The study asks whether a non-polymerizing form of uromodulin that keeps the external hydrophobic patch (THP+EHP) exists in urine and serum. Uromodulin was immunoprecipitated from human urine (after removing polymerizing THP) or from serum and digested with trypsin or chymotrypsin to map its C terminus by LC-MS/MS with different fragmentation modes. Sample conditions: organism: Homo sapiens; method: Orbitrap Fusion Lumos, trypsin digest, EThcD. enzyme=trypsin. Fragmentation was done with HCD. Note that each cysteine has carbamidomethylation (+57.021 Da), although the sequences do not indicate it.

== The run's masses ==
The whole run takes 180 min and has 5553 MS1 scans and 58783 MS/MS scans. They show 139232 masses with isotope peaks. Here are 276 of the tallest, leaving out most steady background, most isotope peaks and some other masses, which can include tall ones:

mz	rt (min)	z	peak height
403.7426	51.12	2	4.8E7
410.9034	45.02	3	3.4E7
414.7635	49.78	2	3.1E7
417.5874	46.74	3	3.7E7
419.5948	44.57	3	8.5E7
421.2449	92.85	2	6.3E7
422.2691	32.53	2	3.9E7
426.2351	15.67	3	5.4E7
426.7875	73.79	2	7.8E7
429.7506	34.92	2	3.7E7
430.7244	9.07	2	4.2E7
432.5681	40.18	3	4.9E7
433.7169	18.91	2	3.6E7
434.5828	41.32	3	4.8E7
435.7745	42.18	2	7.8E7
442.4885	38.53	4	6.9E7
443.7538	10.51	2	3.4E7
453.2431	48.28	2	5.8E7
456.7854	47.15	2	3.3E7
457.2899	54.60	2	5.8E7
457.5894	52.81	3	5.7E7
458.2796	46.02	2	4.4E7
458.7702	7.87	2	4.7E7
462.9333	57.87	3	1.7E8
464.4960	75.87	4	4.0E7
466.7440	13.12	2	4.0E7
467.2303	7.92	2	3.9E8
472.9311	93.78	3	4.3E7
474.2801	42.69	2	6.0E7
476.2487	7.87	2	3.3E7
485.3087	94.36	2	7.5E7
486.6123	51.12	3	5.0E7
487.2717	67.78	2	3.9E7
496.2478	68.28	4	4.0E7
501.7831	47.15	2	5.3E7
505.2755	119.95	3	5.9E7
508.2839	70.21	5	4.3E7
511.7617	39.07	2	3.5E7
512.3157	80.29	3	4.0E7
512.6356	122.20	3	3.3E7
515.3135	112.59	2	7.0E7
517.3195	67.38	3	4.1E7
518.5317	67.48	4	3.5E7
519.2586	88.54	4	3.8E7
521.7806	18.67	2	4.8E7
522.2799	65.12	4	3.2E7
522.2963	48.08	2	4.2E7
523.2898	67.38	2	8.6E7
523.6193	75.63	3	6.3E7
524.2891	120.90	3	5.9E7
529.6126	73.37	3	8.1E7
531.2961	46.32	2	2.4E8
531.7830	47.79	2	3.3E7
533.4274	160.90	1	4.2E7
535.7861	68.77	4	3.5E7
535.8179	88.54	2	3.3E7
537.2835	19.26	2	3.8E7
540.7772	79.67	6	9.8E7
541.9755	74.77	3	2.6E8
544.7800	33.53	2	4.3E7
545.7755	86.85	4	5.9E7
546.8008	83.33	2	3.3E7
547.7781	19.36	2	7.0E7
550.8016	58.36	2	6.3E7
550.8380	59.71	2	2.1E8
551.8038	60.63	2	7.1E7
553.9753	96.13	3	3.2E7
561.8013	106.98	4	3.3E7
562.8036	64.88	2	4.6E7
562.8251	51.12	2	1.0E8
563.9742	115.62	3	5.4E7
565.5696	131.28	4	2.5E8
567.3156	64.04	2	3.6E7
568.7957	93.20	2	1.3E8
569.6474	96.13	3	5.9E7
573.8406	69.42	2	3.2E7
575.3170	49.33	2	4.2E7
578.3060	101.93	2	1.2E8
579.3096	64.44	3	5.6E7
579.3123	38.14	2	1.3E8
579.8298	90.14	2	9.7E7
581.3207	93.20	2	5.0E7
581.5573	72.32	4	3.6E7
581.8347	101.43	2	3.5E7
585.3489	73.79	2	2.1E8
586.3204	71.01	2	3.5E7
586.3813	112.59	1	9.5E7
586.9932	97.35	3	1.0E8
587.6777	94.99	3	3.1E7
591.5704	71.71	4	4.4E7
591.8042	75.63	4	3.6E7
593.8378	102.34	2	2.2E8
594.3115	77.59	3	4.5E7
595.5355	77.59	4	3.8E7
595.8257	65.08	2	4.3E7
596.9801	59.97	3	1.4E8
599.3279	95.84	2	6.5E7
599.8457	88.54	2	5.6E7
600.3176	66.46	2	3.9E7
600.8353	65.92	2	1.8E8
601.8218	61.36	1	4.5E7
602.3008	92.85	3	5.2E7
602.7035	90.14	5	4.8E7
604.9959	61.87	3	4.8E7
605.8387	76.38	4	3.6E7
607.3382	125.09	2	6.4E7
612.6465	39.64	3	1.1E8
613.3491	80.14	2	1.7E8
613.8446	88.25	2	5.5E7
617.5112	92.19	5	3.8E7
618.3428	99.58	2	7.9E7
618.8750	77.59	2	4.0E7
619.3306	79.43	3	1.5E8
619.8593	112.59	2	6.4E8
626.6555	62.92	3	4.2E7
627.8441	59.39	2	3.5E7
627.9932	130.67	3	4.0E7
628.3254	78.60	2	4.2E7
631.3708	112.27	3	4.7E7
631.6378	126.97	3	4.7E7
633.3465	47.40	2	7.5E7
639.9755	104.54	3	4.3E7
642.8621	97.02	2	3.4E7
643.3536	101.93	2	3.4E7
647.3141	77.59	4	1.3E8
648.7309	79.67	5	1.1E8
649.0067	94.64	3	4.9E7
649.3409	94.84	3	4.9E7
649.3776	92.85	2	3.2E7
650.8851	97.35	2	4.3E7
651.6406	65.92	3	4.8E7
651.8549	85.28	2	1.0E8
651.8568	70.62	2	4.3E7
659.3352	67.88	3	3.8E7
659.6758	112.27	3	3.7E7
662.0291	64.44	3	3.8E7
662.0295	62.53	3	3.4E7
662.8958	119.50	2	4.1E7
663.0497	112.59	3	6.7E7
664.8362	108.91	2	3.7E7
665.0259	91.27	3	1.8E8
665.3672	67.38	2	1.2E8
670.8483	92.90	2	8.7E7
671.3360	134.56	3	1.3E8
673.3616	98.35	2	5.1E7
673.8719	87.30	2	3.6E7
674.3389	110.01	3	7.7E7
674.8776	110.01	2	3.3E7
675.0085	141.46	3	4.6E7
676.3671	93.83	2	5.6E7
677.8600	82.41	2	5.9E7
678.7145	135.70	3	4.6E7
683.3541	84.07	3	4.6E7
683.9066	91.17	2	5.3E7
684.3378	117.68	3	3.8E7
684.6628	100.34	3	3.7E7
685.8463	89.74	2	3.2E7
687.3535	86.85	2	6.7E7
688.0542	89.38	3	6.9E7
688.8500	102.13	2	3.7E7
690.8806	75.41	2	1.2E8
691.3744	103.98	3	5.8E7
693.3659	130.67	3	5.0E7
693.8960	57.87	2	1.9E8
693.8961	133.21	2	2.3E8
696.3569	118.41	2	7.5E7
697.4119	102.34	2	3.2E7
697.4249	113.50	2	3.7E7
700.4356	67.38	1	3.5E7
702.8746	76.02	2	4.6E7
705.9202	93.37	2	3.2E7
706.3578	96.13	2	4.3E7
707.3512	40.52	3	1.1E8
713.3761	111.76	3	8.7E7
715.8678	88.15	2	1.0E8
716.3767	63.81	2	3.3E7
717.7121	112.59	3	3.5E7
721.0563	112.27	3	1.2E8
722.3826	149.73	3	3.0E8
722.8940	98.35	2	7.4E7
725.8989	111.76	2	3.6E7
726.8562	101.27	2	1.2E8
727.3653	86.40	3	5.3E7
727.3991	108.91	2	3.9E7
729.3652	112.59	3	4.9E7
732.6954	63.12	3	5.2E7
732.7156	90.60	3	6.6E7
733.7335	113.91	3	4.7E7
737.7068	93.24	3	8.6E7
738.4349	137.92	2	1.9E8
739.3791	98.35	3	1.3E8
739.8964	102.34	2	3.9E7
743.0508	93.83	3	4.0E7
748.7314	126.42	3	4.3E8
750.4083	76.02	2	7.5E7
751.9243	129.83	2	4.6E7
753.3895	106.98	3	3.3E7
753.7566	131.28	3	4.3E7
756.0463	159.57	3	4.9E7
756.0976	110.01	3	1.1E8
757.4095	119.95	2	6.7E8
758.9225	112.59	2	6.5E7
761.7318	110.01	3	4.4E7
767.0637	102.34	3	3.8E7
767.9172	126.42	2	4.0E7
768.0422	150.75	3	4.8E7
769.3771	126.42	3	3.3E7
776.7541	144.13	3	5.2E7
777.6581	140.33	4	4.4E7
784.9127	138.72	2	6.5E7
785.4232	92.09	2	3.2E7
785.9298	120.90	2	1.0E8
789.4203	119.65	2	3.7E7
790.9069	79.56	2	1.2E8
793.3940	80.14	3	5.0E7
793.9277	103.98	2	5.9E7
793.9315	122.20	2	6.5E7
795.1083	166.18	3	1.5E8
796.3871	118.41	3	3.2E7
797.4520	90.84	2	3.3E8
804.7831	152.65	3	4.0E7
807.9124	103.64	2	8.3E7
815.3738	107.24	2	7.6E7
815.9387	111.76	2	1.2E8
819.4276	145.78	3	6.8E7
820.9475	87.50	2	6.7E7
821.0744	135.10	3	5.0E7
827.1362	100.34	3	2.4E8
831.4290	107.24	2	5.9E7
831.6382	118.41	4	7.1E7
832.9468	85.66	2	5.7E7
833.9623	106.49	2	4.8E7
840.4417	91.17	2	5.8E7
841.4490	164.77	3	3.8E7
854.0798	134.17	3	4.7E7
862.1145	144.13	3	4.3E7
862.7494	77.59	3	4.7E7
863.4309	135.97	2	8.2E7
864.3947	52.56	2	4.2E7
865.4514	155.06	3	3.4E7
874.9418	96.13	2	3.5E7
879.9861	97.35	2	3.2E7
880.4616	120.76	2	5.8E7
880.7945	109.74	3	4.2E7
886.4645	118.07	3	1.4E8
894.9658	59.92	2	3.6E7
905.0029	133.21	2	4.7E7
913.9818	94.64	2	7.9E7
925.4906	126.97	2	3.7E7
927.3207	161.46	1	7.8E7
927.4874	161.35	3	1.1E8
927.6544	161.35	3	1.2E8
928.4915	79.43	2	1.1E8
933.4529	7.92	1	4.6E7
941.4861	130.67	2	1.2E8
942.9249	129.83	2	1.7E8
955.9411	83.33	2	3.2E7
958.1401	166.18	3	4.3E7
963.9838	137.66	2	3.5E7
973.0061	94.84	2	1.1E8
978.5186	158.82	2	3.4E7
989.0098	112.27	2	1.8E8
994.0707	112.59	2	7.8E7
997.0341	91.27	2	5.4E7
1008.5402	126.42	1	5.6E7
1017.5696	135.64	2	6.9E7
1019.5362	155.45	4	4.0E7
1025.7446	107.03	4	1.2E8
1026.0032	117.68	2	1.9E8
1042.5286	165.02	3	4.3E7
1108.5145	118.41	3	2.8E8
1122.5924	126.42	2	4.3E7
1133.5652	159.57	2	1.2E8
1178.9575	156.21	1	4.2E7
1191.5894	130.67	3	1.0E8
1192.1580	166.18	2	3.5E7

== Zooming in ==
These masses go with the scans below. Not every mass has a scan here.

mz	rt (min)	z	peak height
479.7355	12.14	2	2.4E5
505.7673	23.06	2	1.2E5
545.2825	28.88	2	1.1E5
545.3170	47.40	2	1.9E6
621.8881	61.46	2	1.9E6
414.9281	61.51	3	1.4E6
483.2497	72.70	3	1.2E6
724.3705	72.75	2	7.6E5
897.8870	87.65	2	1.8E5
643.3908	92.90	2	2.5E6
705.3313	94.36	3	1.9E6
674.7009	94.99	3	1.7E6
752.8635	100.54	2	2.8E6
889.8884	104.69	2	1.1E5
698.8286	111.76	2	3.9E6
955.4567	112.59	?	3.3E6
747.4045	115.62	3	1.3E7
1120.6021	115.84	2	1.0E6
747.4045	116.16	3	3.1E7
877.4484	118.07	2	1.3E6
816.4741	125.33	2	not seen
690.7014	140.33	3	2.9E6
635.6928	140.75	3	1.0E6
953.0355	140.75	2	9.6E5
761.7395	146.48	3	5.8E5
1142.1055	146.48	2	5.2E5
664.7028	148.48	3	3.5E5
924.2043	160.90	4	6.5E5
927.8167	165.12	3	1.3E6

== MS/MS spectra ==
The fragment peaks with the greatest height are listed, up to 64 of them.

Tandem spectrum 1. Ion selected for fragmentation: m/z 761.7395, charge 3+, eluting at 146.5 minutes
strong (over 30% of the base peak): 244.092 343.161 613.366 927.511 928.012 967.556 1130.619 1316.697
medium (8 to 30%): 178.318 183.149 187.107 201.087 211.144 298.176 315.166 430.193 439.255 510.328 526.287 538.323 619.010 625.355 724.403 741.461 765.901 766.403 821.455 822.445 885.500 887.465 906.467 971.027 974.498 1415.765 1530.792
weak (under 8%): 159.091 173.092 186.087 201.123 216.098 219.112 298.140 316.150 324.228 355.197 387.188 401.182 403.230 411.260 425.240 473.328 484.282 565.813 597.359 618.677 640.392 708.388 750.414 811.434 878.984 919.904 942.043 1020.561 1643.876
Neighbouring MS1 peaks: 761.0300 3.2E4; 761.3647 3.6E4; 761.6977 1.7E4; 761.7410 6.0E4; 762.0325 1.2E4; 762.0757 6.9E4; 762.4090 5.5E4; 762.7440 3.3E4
Top candidate: [Carbamyl]-AEVSPLLDVWYPEKPINAAK (80%)
Annotated peaks: W immonium (159.09), internal PL-CO (183.15), internal NA (186.09), internal VS (187.11), y2-NH3 (201.12), internal PL (211.14), a2 (216.10), b2 (244.09), internal EVS-H2O (298.14), internal SPL (298.18), a3 (315.17), internal EVS (316.15), internal PLL (324.23), b3 (343.16), internal PEK (355.20), internal DVW (401.18), y4 (403.23), internal SPLL (411.26), b4 (430.19), internal PLLD (439.26), y9++ (484.28), internal PLLDV (538.32), y10++ (565.81), y6 (613.37), y12++ (708.39), internal PLLDVW (724.40), y7 (741.46), y13++ (765.90), y13++ iso1 (766.40), y14++ (822.45), y15++ (878.98), y16++ (927.51), y16++ iso1 (928.01), y9 (967.56), y17++ (971.03), y18++ (1020.56), y10 (1130.62), y11 (1316.70), y12 (1415.77), y13 (1530.79), y14 (1643.88)

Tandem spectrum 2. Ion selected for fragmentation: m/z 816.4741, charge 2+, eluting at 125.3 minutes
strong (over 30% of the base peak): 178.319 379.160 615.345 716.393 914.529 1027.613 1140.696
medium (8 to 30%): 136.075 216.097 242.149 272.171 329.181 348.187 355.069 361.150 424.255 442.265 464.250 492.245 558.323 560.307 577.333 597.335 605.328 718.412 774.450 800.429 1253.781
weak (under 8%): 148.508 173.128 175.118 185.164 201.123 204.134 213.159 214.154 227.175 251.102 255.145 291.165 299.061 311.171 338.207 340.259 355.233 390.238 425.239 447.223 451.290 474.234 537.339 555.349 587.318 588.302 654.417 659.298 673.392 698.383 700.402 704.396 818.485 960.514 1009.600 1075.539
Top candidate: YSQLLLVVTGPLGSGK (99%)
Annotated peaks: Y immonium (136.08), internal VT-CO (173.13), internal LV-CO (185.16), internal VT (201.12), y2 (204.13), internal LV (213.16), internal QL-CO (214.15), internal SQ (216.10), internal LL (227.18), internal QL (242.15), b2 (251.10), y3 (291.17), internal SQL-H2O (311.17), internal SQL (329.18), internal LLL (340.26), y4 (348.19), internal QLL (355.23), b3-H2O (361.15), b3 (379.16), internal SQLL (442.27), a4 (464.25), b4-H2O (474.23), b4 (492.25), y6 (558.32), a5 (577.33), b5-H2O (587.32), b5-NH3 (588.30), y7-H2O (597.34), b5 (605.33), y7 (615.35), y8-H2O (698.38), b6-H2O (700.40), y8 (716.39), b6 (718.41), y10 (914.53), y11-H2O (1009.60), y11 (1027.61), y12 (1140.70), y13 (1253.78)

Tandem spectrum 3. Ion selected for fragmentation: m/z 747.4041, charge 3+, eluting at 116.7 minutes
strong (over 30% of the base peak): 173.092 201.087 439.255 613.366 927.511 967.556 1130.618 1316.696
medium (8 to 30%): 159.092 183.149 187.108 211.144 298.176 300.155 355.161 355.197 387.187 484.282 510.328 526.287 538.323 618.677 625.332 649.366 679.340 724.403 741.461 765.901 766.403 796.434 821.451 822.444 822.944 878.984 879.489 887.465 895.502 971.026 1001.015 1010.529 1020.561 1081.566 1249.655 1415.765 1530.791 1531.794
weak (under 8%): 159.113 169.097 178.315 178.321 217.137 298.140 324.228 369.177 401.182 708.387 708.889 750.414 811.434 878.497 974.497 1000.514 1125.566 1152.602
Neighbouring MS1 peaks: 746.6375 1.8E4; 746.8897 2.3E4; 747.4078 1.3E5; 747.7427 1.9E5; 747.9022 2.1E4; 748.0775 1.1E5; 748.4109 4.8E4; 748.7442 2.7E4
Top candidate: AEVSPLLDVWYPEKPINAAK (99%)
Annotated peaks: W immonium (159.09), internal VS-CO (159.11), internal VS-H2O (169.10), a2 (173.09), internal PL-CO (183.15), internal VS (187.11), b2 (201.09), internal PL (211.14), internal SPL (298.18), b3 (300.16), internal PLL (324.23), internal PEK (355.20), b4-H2O (369.18), b4 (387.19), internal DVW (401.18), internal PLLD (439.26), y9++ (484.28), internal PLLDV (538.32), y6 (613.37), y12++ (708.39), y12++ iso1 (708.89), internal PLLDVW (724.40), y7 (741.46), y13++ (765.90), y13++ iso1 (766.40), y14++ (822.44), y14++ iso1 (822.94), y15++ (878.98), y15++ iso1 (879.49), y16++ (927.51), y9 (967.56), y17++ (971.03), y18++ (1020.56), y10 (1130.62), y11 (1316.70), y12 (1415.77), y13 (1530.79), y13 iso1 (1531.79)

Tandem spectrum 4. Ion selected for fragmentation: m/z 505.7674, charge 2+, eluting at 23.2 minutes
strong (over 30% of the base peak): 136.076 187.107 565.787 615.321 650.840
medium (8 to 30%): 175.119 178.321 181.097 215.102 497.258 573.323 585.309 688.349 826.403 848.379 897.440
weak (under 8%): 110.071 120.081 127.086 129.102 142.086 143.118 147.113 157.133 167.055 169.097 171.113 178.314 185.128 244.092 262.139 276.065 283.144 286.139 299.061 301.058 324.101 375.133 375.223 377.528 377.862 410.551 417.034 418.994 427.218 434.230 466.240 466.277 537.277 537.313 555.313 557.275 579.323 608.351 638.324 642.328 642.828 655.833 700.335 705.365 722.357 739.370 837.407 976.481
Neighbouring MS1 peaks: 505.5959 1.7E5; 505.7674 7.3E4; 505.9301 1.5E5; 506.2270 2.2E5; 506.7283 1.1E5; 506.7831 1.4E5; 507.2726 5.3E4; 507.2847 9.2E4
Top candidate: IASTTTFGGR (90%)
Annotated peaks: F immonium (120.08), a2 (157.13), y1 (175.12), b2 (185.13), y5 (537.28), y6 (638.32), y7 (739.37), y8 (826.40), y9 (897.44)
Probably co-isolated: YCDPTLDK (2+), giving y1 (147.11), y2 (262.14), b2 (324.10), y3 (375.22), y5 (573.32), y6 (688.35), y7 (848.38)

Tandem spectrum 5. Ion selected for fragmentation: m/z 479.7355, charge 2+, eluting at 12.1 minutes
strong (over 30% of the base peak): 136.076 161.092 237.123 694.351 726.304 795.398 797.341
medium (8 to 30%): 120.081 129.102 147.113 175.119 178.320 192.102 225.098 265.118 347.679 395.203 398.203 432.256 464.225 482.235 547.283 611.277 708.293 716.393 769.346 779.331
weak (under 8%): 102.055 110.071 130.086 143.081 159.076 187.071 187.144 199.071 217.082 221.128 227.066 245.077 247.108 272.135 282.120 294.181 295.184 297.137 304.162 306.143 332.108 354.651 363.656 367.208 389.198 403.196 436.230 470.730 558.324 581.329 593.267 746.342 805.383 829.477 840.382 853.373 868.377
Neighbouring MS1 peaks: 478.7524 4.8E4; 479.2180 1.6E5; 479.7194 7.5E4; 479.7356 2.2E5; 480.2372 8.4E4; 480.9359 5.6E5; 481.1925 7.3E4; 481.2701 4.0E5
Top candidate: YTFDKER (99%)
Annotated peaks: E immonium (102.06), F immonium (120.08), Y immonium (136.08), y1 (175.12), a2 (237.12), b2-H2O (247.11), b2 (265.12), y2 (304.16), y5++ (347.68), y6-H2O++ (389.20), y6++ (398.20), y3 (432.26), prec-H2O++ (470.73), y4 (547.28), y5 (694.35), y6 (795.40)
Probably co-isolated: HSGLSEDAAA (2+), giving y2 (161.09), b2 (225.10), b3 (282.12), b4 (395.20), b5 (482.24), b6 (611.28), b7 (726.30), b8 (797.34), b9 (868.38)

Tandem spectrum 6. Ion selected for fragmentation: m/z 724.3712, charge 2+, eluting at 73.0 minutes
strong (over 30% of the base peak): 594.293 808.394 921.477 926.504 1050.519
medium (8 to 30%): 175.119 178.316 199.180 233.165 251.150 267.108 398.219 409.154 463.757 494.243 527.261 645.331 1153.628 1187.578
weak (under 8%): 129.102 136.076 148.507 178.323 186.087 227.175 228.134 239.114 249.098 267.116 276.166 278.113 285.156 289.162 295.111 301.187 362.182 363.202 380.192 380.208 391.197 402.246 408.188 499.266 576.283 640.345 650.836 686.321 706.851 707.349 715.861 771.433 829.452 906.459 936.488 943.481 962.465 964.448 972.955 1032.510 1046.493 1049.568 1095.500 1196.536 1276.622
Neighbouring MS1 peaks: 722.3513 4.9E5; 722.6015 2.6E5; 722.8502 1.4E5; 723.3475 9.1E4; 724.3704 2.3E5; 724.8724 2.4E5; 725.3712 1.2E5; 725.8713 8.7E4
Top candidate: FLHEIYNEIGGR (99%)
Annotated peaks: Y immonium (136.08), y1 (175.12), internal IGG (228.13), a2 (233.17), internal HE-CO (239.11), internal HE-H2O (249.10), internal LH (251.15), internal HE (267.11), internal YN (278.11), y3 (289.16), internal LHE-H2O (362.18), internal LHE (380.19), b3-H2O (380.21), internal IYN (391.20), b3 (398.22), y4 (402.25), a4 (499.27), b4 (527.26), y10++ (594.29), b5 (640.35), y6 (645.33), y11++ (650.84), prec-NH3++ (715.86), y7 (808.39), y8 (921.48), y9-H2O (1032.51), b8 (1046.49), y9 (1050.52), y10 (1187.58)

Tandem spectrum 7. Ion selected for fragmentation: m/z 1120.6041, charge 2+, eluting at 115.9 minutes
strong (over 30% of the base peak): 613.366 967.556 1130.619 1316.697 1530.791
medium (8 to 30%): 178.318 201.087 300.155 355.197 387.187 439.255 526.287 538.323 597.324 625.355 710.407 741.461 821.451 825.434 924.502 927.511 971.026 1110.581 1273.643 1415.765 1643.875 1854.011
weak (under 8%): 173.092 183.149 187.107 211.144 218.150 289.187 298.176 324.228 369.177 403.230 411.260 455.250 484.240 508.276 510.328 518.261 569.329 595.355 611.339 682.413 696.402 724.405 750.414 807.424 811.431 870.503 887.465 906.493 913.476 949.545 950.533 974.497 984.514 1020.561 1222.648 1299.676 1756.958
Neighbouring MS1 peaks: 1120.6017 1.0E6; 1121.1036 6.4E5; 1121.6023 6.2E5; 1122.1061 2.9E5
The same neutral mass as scan 3, at another charge. The peaks in common include that scan's y9, y10, y11, y12, y13, y16++, y17++ and y18++.
Top candidate: AEVSPLLDVWYPEKPINAAK (99%)
Annotated peaks: a2 (173.09), internal PL-CO (183.15), internal VS (187.11), b2 (201.09), internal PL (211.14), y2 (218.15), y3 (289.19), internal SPL (298.18), b3 (300.16), internal PLL (324.23), internal PEK (355.20), b4-H2O (369.18), b4 (387.19), y4 (403.23), internal SPLL (411.26), internal PLLD (439.26), b5 (484.24), internal YPEK (518.26), internal PLLDV (538.32), a6 (569.33), b6 (597.32), y6 (613.37), a7 (682.41), b7 (710.41), internal PLLDVW (724.41), y7 (741.46), b8-H2O (807.42), b8 (825.43), y8 (870.50), b9-H2O (906.49), b9 (924.50), y16++ (927.51), y9-H2O (949.55), y9-NH3 (950.53), y9 (967.56), y17++ (971.03), y18++ (1020.56), b10 (1110.58), y10 (1130.62), b11 (1273.64), y11-NH3 (1299.68), y11 (1316.70), y12 (1415.77), y13 (1530.79), y14 (1643.88), y15 (1756.96), y16 (1854.01)

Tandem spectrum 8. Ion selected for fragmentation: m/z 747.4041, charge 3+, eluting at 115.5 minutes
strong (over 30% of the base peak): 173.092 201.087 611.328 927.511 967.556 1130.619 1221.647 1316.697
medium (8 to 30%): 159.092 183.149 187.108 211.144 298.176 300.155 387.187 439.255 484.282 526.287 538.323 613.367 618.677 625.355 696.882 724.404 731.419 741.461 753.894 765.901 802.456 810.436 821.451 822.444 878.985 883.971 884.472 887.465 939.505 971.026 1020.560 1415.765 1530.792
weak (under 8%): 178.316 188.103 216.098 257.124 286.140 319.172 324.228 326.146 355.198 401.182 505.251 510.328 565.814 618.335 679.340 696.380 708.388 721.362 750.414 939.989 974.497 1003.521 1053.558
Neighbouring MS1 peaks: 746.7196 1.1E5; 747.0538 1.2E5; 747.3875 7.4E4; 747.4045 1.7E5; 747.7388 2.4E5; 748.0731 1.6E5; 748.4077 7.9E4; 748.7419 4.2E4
The same precursor as scan 3. The peaks in common include that scan's y12++, y13, y13++, y14++, y15++, y16++, y17++ and y18++.
Top candidate: AEVSPLLDVWYPEKPINAAK (99%)
Annotated peaks: W immonium (159.09), a2 (173.09), internal PL-CO (183.15), internal VS (187.11), b2 (201.09), internal PL (211.14), internal NAA (257.12), internal SPL (298.18), b3 (300.16), internal PLL (324.23), internal PEK (355.20), b4 (387.19), internal DVW (401.18), internal PLLD (439.26), y9++ (484.28), internal PLLDV (538.32), y10++ (565.81), y6 (613.37), y12++ (708.39), internal PLLDVW (724.40), y7 (741.46), y13++ (765.90), y14++ (822.44), y15++ (878.99), y16++ (927.51), y9 (967.56), y17++ (971.03), b18-NH3++ (1003.52), y18++ (1020.56), y10 (1130.62), y11 (1316.70), y12 (1415.77), y13 (1530.79)
Probably co-isolated: NTQQFLDGLPANHALLWGSR (3+), giving b2 (216.10), y3 (319.17), y4 (505.25), y5 (618.34), y6 (731.42), y7 (802.46), y9 (1053.56), y11 (1221.65)

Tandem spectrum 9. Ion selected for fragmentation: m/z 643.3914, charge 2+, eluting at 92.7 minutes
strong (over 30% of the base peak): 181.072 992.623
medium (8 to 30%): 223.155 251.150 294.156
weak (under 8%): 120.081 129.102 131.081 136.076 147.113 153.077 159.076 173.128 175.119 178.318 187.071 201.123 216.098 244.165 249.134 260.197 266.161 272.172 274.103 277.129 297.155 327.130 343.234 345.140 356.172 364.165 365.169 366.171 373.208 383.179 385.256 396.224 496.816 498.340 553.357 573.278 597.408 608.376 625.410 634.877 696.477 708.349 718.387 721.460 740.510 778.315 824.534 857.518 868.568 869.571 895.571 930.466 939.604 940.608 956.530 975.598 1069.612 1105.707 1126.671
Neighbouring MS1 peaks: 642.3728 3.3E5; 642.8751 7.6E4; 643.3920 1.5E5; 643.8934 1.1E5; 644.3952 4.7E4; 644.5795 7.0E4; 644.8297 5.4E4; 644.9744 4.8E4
Top candidate: [Carbamyl]-HIPAQVVLIPR (90%)
Annotated peaks: a1 (153.08), y1 (175.12), b1 (181.07), a2 (266.16), y2 (272.17), b2 (294.16), internal PAQ (297.16), y3 (385.26), internal PAQV (396.22), y9++ (496.82), y4 (498.34), y10++ (553.36), b5-NH3 (573.28), y5 (597.41), internal PAQVVL (608.38), prec-NH3++ (634.88), y6 (696.48), y7 (824.53), y8 (895.57), y9-NH3 (975.60), y9 (992.62), y10 (1105.71)

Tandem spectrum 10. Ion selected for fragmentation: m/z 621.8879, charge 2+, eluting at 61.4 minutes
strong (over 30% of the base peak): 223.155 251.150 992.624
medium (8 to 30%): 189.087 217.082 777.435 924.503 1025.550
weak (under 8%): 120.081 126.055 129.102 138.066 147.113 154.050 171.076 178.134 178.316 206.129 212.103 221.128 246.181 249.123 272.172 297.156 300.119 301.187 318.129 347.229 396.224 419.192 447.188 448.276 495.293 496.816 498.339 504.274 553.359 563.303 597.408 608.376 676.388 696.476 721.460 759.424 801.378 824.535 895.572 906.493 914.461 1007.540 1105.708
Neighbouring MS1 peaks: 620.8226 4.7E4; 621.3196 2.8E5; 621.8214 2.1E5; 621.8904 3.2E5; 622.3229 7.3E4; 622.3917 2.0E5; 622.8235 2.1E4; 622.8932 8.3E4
Against scan 9, the neutral mass is about 43.01 Da lighter. Shared peaks include scan 9's y5, y6, y7, y8, y9, y9++, y10 and y10++. Moved by the same mass: scan 9's b2 to 251.15.
Top candidate: HIPAQVVLIPR (99%)
Annotated peaks: a2 (223.16), b2 (251.15), y2 (272.17), internal PAQ (297.16), internal PAQV (396.22), internal PAQVV (495.29), y9++ (496.82), y4 (498.34), y10++ (553.36), y5 (597.41), internal PAQVVL (608.38), y6 (696.48), y7 (824.54), y8 (895.57), y9 (992.62), y10 (1105.71)
Probably co-isolated: SETFTLDTTVK (2+), giving y1 (147.11), b2 (217.08), y2 (246.18), b3 (318.13), y3 (347.23), y4 (448.28), y5 (563.30), y6 (676.39), y7 (777.44), y8 (924.50), y9 (1025.55)

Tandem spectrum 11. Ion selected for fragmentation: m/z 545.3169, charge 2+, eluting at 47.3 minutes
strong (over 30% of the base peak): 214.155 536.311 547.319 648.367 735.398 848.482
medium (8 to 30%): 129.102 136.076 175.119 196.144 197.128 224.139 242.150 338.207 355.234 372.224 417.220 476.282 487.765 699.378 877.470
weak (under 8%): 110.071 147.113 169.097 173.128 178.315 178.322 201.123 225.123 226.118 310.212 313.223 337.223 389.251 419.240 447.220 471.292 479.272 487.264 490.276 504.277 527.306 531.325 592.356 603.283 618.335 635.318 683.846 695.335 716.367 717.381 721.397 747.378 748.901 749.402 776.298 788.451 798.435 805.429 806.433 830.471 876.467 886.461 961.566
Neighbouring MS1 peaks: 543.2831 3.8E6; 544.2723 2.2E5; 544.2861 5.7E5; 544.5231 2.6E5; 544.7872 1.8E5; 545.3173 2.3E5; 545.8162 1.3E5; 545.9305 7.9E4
Top candidate: QLLSTASTLR (99%)
Annotated peaks: internal LS-CO (173.13), y1 (175.12), internal LS (201.12), a2 (214.16), b2-H2O (224.14), b2-NH3 (225.12), b2 (242.15), b3-H2O (337.22), b3-NH3 (338.21), b3 (355.23), y3-NH3 (372.22), y3 (389.25), y4 (476.28), prec-H2O++ (536.31), y5 (547.32), y6 (648.37), y7 (735.40), y8-H2O (830.47), y8 (848.48), y9 (961.57)
Probably co-isolated: KLTQSYQEVQDHLADGANR (4+), giving y4 (417.22), b4 (471.29), y6 (603.28), y7 (716.37)

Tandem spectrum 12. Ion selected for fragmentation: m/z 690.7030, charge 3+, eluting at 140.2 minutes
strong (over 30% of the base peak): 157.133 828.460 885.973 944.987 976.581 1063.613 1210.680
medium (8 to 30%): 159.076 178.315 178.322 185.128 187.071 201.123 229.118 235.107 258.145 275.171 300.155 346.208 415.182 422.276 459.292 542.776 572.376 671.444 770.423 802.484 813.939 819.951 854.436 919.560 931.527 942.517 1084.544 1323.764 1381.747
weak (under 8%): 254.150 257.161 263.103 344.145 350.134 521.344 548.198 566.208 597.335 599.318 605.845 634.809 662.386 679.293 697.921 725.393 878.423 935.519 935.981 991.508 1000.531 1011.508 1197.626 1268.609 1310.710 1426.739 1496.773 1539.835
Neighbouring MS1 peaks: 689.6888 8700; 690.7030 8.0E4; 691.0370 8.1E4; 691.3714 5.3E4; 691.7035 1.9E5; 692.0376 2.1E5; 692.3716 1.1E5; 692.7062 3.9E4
Top candidate: ADLDPTRLEQEMVLLAQK (99%)
Annotated peaks: a2 (159.08), b2 (187.07), internal DL-CO (201.12), internal DL (229.12), y2-H2O (257.16), y2-NH3 (258.15), y2 (275.17), b3 (300.16), internal DLD (344.15), y3 (346.21), b4 (415.18), y4 (459.29), y5 (572.38), internal PTRLE (597.34), b11++ (634.81), y6 (671.44), internal PTRLEQ (725.39), y7 (802.48), y14-NH3++ (819.95), y14++ (828.46), b15-NH3++ (854.44), y15++ (885.97), y8 (931.53), y16++ (942.52), y17-NH3++ (991.51), b9 (1011.51), b11 (1268.61)
Probably co-isolated: AIDFSSELFSGPTSLVFKK (3+), giving b2 (185.13), y3 (422.28), y4 (521.34), y8 (919.56), y9 (976.58), y10 (1063.61), y11 (1210.68), y12 (1323.76), y14 (1539.84)

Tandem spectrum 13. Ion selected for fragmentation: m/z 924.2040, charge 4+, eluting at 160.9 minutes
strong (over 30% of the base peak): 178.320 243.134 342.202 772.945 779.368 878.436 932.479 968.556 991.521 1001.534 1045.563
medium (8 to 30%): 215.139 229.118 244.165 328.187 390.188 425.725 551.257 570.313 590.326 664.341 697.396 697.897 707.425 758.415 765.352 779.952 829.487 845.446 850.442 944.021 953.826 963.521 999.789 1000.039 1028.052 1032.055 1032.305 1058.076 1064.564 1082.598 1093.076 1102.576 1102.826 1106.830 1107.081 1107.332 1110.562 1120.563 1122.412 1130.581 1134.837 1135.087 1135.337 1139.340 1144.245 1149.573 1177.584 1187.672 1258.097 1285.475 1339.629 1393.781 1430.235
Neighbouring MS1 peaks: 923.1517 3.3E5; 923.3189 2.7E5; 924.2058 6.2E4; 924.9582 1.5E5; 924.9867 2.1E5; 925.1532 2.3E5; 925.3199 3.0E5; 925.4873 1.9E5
Top candidate: IEVVELFWYGCPHCYAFEPTINPWAEKLPK (90%)
Annotated peaks: a2 (215.14), b2 (243.13), y2 (244.17), internal EVV (328.19), b3 (342.20), b5 (570.31), y12++ (697.40), y12++ iso1 (697.90), y8 (968.56), y9 (1082.60), y19++ (1149.57), y21++ (1258.10), y22++ (1339.63), y12 (1393.78)

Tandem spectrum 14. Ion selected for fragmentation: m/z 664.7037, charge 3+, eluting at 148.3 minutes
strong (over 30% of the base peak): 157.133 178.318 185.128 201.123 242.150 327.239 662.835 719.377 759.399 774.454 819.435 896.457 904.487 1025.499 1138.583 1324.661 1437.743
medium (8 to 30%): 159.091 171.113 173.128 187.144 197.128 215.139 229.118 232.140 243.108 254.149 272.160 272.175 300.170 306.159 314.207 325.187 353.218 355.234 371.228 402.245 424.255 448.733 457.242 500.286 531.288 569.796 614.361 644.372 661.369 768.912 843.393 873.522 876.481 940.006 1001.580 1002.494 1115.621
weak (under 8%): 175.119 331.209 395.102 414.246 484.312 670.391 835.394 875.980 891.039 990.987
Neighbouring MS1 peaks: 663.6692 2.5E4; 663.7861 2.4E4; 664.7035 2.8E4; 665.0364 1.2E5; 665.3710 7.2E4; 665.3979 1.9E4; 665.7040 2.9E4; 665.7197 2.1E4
Top candidate: LAGITVLWIEHDLEAVGR (99%)
Annotated peaks: a2 (157.13), W immonium (159.09), internal GI (171.11), internal TV-CO (173.13), y1 (175.12), b2 (185.13), internal TV (201.12), internal DL (229.12), y2 (232.14), b3 (242.15), internal GIT-H2O (254.15), internal GIT (272.16), internal LW-CO (272.18), internal LW (300.17), internal ITV (314.21), a4 (327.24), y3 (331.21), b4 (355.23), internal GITV (371.23), y4 (402.25), y8++ (448.73), internal TVLW (500.29), y5 (531.29), y10++ (569.80), y6 (644.37), y11++ (662.84), y12++ (719.38), y7 (759.40), y13++ (768.91), y14++ (819.44), y15++ (875.98), y15++ iso1 (876.48), y8 (896.46), y16++ (904.49), y17++ (940.01), y9 (1025.50), y10 (1138.58), y11 (1324.66), y12 (1437.74)
Probably co-isolated: TLNQVIELLMR (2+), giving b2 (215.14), y2 (306.16), b4 (457.24), y5 (661.37), y6 (774.45), y7 (873.52), y8 (1001.58), y9 (1115.62)

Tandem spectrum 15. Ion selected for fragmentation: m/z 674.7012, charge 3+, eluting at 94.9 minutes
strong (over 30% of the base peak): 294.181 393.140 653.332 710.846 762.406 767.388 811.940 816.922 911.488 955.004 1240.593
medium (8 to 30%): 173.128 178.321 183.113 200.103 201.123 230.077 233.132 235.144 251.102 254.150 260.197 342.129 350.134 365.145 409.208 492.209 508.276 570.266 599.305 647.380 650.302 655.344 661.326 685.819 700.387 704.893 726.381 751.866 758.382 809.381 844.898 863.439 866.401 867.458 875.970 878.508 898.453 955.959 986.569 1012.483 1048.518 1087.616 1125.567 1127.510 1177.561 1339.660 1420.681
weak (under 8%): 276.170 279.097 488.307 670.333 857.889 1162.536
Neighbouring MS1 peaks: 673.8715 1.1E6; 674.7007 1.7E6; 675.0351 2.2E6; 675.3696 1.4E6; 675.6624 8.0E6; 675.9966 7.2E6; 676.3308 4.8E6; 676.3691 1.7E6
Top candidate: LSAQVDDRPLNIPDEVLK (99%)
Annotated peaks: a2 (173.13), b2-H2O (183.11), b2 (201.12), b3-H2O (254.15), y2 (260.20), internal PDE (342.13), y4 (488.31), y11++ (647.38), y6 (700.39), y12++ (704.89), y13++ (762.41), y14++ (811.94), y15-NH3++ (867.46), y15++ (875.97), y16++ (911.49), y17++ (955.00)

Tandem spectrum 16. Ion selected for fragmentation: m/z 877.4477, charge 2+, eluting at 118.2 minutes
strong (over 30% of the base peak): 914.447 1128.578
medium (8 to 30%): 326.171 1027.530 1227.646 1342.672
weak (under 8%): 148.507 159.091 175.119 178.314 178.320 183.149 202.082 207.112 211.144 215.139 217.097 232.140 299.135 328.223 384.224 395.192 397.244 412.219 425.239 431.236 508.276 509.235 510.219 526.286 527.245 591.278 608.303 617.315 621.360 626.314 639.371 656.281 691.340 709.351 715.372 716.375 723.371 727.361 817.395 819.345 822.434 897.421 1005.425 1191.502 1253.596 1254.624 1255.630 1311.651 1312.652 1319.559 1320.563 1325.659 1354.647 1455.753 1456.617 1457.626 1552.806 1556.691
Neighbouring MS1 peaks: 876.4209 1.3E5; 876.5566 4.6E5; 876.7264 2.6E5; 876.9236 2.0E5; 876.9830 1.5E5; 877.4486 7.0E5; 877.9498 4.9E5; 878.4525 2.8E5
Top candidate: SNPLDVTIPAEWAQGR (99%)
Annotated peaks: W immonium (159.09), y1 (175.12), internal PL-CO (183.15), b2 (202.08), internal PL (211.14), internal TI (215.14), y2 (232.14), b3 (299.14), internal PLD (326.17), a4 (384.22), b4-NH3 (395.19), b4 (412.22), internal PLDV (425.24), y4 (431.24), b5-H2O (509.24), b5-NH3 (510.22), internal PLDVT (526.29), b5 (527.25), b6-H2O (608.30), y5 (617.32), b6 (626.31), internal PLDVTI (639.37), b7-H2O (709.35), b7 (727.36), y7 (817.40), b8-H2O (822.43), y8-NH3 (897.42), y8 (914.45), y9 (1027.53), y10 (1128.58), y11 (1227.65), y12 (1342.67), y13 (1455.75), y14 (1552.81)

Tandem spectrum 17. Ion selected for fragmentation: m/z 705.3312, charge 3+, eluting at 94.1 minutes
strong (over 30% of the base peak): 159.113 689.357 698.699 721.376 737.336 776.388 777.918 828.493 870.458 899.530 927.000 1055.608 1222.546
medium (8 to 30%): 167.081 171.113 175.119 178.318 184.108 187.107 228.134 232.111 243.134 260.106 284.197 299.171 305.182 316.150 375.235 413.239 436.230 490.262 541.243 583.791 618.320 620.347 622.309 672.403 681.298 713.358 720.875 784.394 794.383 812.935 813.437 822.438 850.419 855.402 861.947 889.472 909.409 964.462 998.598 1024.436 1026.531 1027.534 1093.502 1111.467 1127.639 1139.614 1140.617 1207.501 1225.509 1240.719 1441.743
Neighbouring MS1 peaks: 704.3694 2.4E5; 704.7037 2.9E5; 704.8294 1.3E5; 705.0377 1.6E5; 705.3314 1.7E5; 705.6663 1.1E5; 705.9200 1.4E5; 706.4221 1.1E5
Top candidate: ELHDWIDDSNLSAQDISR (99%)
Annotated peaks: y1 (175.12), b2 (243.13), internal DIS (316.15), y3 (375.24), y8-H2O++ (436.23), y4 (490.26), y5 (618.32), b5 (681.30), y6 (689.36), y7 (776.39), b6 (794.38), y8 (889.47), b7 (909.41), b8 (1024.44), b9 (1111.47), b10-H2O (1207.50), b10 (1225.51)
Probably co-isolated: QMLNALSDVLNKAEAHASAK (3+), giving b2 (260.11), y3 (305.18), y7 (713.36), y8 (784.39), y10 (1026.53), y11 (1139.61)

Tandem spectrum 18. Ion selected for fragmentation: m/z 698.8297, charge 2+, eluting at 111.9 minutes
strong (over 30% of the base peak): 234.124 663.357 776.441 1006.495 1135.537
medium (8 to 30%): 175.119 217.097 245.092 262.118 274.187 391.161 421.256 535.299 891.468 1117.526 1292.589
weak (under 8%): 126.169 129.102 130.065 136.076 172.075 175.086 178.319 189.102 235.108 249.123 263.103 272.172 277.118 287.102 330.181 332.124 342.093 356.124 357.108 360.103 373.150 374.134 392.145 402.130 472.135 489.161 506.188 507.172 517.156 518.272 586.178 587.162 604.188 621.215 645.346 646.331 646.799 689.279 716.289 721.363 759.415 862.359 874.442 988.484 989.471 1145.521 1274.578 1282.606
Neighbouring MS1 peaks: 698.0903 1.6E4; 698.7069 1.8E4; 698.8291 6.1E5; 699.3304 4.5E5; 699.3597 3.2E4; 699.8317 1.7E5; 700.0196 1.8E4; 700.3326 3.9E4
Top candidate: NFEDDLQNFVR (99%)
Annotated peaks: y1 (175.12), a2 (234.12), b2-NH3 (245.09), internal FE-CO (249.12), b2 (262.12), y2 (274.19), internal FE (277.12), internal EDD-H2O (342.09), internal EDD (360.10), b3-H2O (373.15), b3-NH3 (374.13), b3 (391.16), internal FED (392.15), y3 (421.26), b4-NH3 (489.16), b4 (506.19), internal FEDD (507.17), y4-NH3 (518.27), y4 (535.30), b5-NH3 (604.19), b5 (621.22), y5-NH3 (646.33), y5 (663.36), b6-H2O (716.29), y6-NH3 (759.42), y6 (776.44), b7 (862.36), y7-NH3 (874.44), y7 (891.47), y8-H2O (988.48), y8-NH3 (989.47), y8 (1006.50), y9-H2O (1117.53), y9 (1135.54), y10 (1282.61)

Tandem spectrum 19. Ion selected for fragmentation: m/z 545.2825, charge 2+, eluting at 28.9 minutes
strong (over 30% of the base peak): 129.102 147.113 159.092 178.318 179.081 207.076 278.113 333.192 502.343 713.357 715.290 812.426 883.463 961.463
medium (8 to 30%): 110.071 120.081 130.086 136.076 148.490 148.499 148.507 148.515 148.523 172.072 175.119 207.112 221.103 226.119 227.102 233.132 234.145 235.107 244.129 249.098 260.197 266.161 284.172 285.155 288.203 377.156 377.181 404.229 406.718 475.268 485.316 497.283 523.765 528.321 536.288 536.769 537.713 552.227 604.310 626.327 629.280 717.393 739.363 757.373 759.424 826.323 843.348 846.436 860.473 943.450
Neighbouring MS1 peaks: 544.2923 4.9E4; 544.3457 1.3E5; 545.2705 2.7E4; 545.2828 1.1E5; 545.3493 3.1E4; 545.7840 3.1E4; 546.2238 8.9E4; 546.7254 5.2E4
Top candidate: KDEIEAAWK (99%)
Annotated peaks: y1-H2O (129.10), y1-NH3 (130.09), y1 (147.11), W immonium (159.09), b2-H2O (226.12), b2-NH3 (227.10), b2 (244.13), y2 (333.19), y3 (404.23), y4 (475.27), prec-NH3++ (536.77), y5 (604.31), y6 (717.39), b7-H2O (739.36), b7 (757.37), y7 (846.44), b8 (943.45), y8 (961.46)

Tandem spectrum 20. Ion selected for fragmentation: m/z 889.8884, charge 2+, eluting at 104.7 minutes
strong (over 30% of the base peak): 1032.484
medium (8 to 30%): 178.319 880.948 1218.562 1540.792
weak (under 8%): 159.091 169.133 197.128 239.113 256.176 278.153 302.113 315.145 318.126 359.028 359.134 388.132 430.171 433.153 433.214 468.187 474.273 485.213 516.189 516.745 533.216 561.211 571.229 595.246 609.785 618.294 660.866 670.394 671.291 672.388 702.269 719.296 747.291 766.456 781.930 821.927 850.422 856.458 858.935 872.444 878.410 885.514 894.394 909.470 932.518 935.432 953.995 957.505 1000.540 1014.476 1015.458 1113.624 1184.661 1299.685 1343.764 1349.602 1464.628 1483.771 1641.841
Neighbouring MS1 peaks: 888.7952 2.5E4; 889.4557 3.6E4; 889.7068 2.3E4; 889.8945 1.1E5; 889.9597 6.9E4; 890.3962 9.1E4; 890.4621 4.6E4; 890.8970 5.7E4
Top candidate: AGWDMWPGPYGQGGGSR (99%)
Annotated peaks: W immonium (159.09), internal WD (302.11), b3 (315.15), internal MW (318.13), internal GWD (359.13), b4 (430.17), internal WDM (433.15), y5 (433.21), y11++ (516.75), a5 (533.22), b5 (561.21), y12++ (609.79), y7 (618.29), a6 (719.30), b6 (747.29), y9 (878.41), y10 (935.43), y11-H2O (1014.48), y11-NH3 (1015.46), y11 (1032.48), y12 (1218.56), y13 (1349.60), y14 (1464.63)
Probably co-isolated: HTGPSDALDAEVAAVIGR (2+), giving b2 (239.11), b6 (595.25), y9 (885.51), b9 (894.39), y10 (1000.54), y11 (1113.62), y12 (1184.66), y13 (1299.69), y15 (1483.77), y16 (1540.79), y17 (1641.84)

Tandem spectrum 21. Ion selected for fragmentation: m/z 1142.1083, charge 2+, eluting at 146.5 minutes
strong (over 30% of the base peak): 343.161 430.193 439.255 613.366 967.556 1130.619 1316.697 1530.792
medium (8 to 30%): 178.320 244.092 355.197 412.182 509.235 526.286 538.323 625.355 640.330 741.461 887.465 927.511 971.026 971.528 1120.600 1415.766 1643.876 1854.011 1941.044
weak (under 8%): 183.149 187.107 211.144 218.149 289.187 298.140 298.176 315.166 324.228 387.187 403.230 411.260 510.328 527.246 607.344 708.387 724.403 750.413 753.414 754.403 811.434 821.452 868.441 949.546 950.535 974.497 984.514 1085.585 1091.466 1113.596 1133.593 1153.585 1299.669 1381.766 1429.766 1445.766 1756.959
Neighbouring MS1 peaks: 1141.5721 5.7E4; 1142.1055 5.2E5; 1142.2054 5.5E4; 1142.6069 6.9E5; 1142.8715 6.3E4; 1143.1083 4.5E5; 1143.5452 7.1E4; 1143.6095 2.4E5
Against scan 7, the neutral mass is about 43.01 Da heavier. The peaks in common include scan 7's y11, y12, y13, y14, y15, y16, y16++ and y17++. Moved by the same mass: scan 7's b2 to 244.09, b3 to 343.16, b4 to 430.19, b5 to 527.25, b6 to 640.33.
Top candidate: [Carbamyl]-AEVSPLLDVWYPEKPINAAK (90%)
Annotated peaks: internal PL-CO (183.15), internal VS (187.11), internal PL (211.14), y2 (218.15), b2 (244.09), y3 (289.19), internal SPL (298.18), a3 (315.17), internal PLL (324.23), b3 (343.16), internal PEK (355.20), y4 (403.23), internal SPLL (411.26), b4-H2O (412.18), b4 (430.19), internal PLLD (439.26), b5-H2O (509.24), b5 (527.25), internal PLLDV (538.32), y6 (613.37), b6 (640.33), y12++ (708.39), internal PLLDVW (724.40), y7 (741.46), b7 (753.41), b8 (868.44), y16++ (927.51), y9-H2O (949.55), y9-NH3 (950.54), y9 (967.56), y17++ (971.03), y17++ iso1 (971.53), y10-NH3 (1113.60), y10 (1130.62), prec-NH3++ (1133.59), b10 (1153.59), y11-NH3 (1299.67), y11 (1316.70), y12 (1415.77), y13 (1530.79), y14 (1643.88), y15 (1756.96), y16 (1854.01), y17 (1941.04)

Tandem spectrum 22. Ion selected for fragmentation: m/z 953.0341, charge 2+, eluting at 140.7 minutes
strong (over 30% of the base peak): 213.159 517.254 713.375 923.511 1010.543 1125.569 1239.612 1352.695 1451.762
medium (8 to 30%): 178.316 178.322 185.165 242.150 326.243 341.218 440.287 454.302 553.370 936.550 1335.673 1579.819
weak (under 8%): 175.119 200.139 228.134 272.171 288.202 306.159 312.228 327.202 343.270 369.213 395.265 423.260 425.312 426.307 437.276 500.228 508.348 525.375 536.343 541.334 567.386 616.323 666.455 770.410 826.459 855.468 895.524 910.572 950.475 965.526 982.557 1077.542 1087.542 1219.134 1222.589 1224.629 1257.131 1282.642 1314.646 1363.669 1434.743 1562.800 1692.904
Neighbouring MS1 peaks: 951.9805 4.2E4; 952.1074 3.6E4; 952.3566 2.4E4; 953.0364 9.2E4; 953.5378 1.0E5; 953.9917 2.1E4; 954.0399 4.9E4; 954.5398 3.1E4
Top candidate: LVLQVLNDSPLPVPNMR (99%)
Annotated peaks: y1 (175.12), a2 (185.17), internal QV-CO (200.14), b2 (213.16), internal QV (228.13), internal LQ (242.15), y2 (306.16), b3 (326.24), internal VLN (327.20), internal VLQ (341.22), a4 (426.31), b4-NH3 (437.28), internal VLQV (440.29), b4 (454.30), y4-NH3 (500.23), y4 (517.25), a5 (525.38), b5-NH3 (536.34), b5 (553.37), y5 (616.32), b6 (666.46), y6 (713.38), y7 (826.46), b8 (895.52), y8 (923.51), b9-NH3 (965.53), b9 (982.56), y9 (1010.54), y10 (1125.57), y11-NH3 (1222.59), y11 (1239.61), y12-NH3 (1335.67), y12 (1352.70), y13-NH3 (1434.74), y13 (1451.76), y14-NH3 (1562.80), y14 (1579.82), y15 (1692.90)

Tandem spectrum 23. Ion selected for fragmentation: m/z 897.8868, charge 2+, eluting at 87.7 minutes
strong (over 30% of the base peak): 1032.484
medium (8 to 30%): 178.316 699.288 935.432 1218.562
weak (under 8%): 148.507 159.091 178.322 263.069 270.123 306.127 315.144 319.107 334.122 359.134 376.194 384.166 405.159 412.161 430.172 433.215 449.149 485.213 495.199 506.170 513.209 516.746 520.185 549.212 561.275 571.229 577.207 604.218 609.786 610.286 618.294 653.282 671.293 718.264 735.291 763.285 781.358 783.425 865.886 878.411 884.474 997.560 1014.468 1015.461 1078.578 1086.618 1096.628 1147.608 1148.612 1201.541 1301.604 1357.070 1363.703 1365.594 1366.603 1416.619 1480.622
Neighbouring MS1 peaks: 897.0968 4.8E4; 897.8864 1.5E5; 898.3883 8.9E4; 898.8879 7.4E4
Compared with scan 20, this peptide measures about 16.00 Da heavier. The peaks in common include scan 20's y5, y7, y9, y10, y11, y11++, y12 and y12++. Moved by the same mass: scan 20's b5 to 577.21, b6 to 763.29, y13 to 1365.59, y14 to 1480.62.
Top candidate: AGWDM[Oxidation]WPGPYGQGGGSR (99%)
Annotated peaks: W immonium (159.09), internal DM[Oxidation] (263.07), internal M[Oxidation]W-CO (306.13), b3 (315.14), internal M[Oxidation]W (334.12), internal GWD (359.13), y4 (376.19), b4-H2O (412.16), b4 (430.17), y5 (433.22), internal WDM[Oxidation] (449.15), internal GWDM[Oxidation] (506.17), b5-CH4SO (513.21), y11++ (516.75), a5 (549.21), y6 (561.28), b5 (577.21), y12++ (609.79), y7 (618.29), b6-CH4SO (699.29), a6 (735.29), b6 (763.29), y8 (781.36), prec-CH4SO++ (865.89), y9 (878.41), y10 (935.43), y11-H2O (1014.47), y11-NH3 (1015.46), y11 (1032.48), y12-NH3 (1201.54), y12 (1218.56), y13-CH4SO (1301.60), y13 (1365.59), y14-CH4SO (1416.62), y14 (1480.62)

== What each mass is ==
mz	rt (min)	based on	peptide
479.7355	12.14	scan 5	YTFDKER
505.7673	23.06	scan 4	IASTTTFGGR
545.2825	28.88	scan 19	KDEIEAAWK
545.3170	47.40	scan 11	QLLSTASTLR
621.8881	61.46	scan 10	HIPAQVVLIPR
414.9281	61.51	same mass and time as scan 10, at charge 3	HIPAQVVLIPR
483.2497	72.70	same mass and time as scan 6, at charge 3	FLHEIYNEIGGR
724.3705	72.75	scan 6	FLHEIYNEIGGR
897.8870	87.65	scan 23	AGWDM[Oxidation]WPGPYGQGGGSR
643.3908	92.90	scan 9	[Carbamyl]-HIPAQVVLIPR
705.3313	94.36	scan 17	ELHDWIDDSNLSAQDISR
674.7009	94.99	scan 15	LSAQVDDRPLNIPDEVLK
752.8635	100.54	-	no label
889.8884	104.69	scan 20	AGWDMWPGPYGQGGGSR
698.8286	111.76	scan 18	NFEDDLQNFVR
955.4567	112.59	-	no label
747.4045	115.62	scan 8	AEVSPLLDVWYPEKPINAAK
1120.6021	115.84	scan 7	AEVSPLLDVWYPEKPINAAK
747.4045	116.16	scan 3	AEVSPLLDVWYPEKPINAAK
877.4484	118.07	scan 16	SNPLDVTIPAEWAQGR
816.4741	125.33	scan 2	YSQLLLVVTGPLGSGK
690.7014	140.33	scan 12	ADLDPTRLEQEMVLLAQK
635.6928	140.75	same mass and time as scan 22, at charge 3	LVLQVLNDSPLPVPNMR
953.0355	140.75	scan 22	LVLQVLNDSPLPVPNMR
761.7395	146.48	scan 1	[Carbamyl]-AEVSPLLDVWYPEKPINAAK (uncertain)
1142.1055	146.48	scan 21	[Carbamyl]-AEVSPLLDVWYPEKPINAAK
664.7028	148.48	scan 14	LAGITVLWIEHDLEAVGR
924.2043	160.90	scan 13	IEVVELFWYGCPHCYAFEPTINPWAEKLPK
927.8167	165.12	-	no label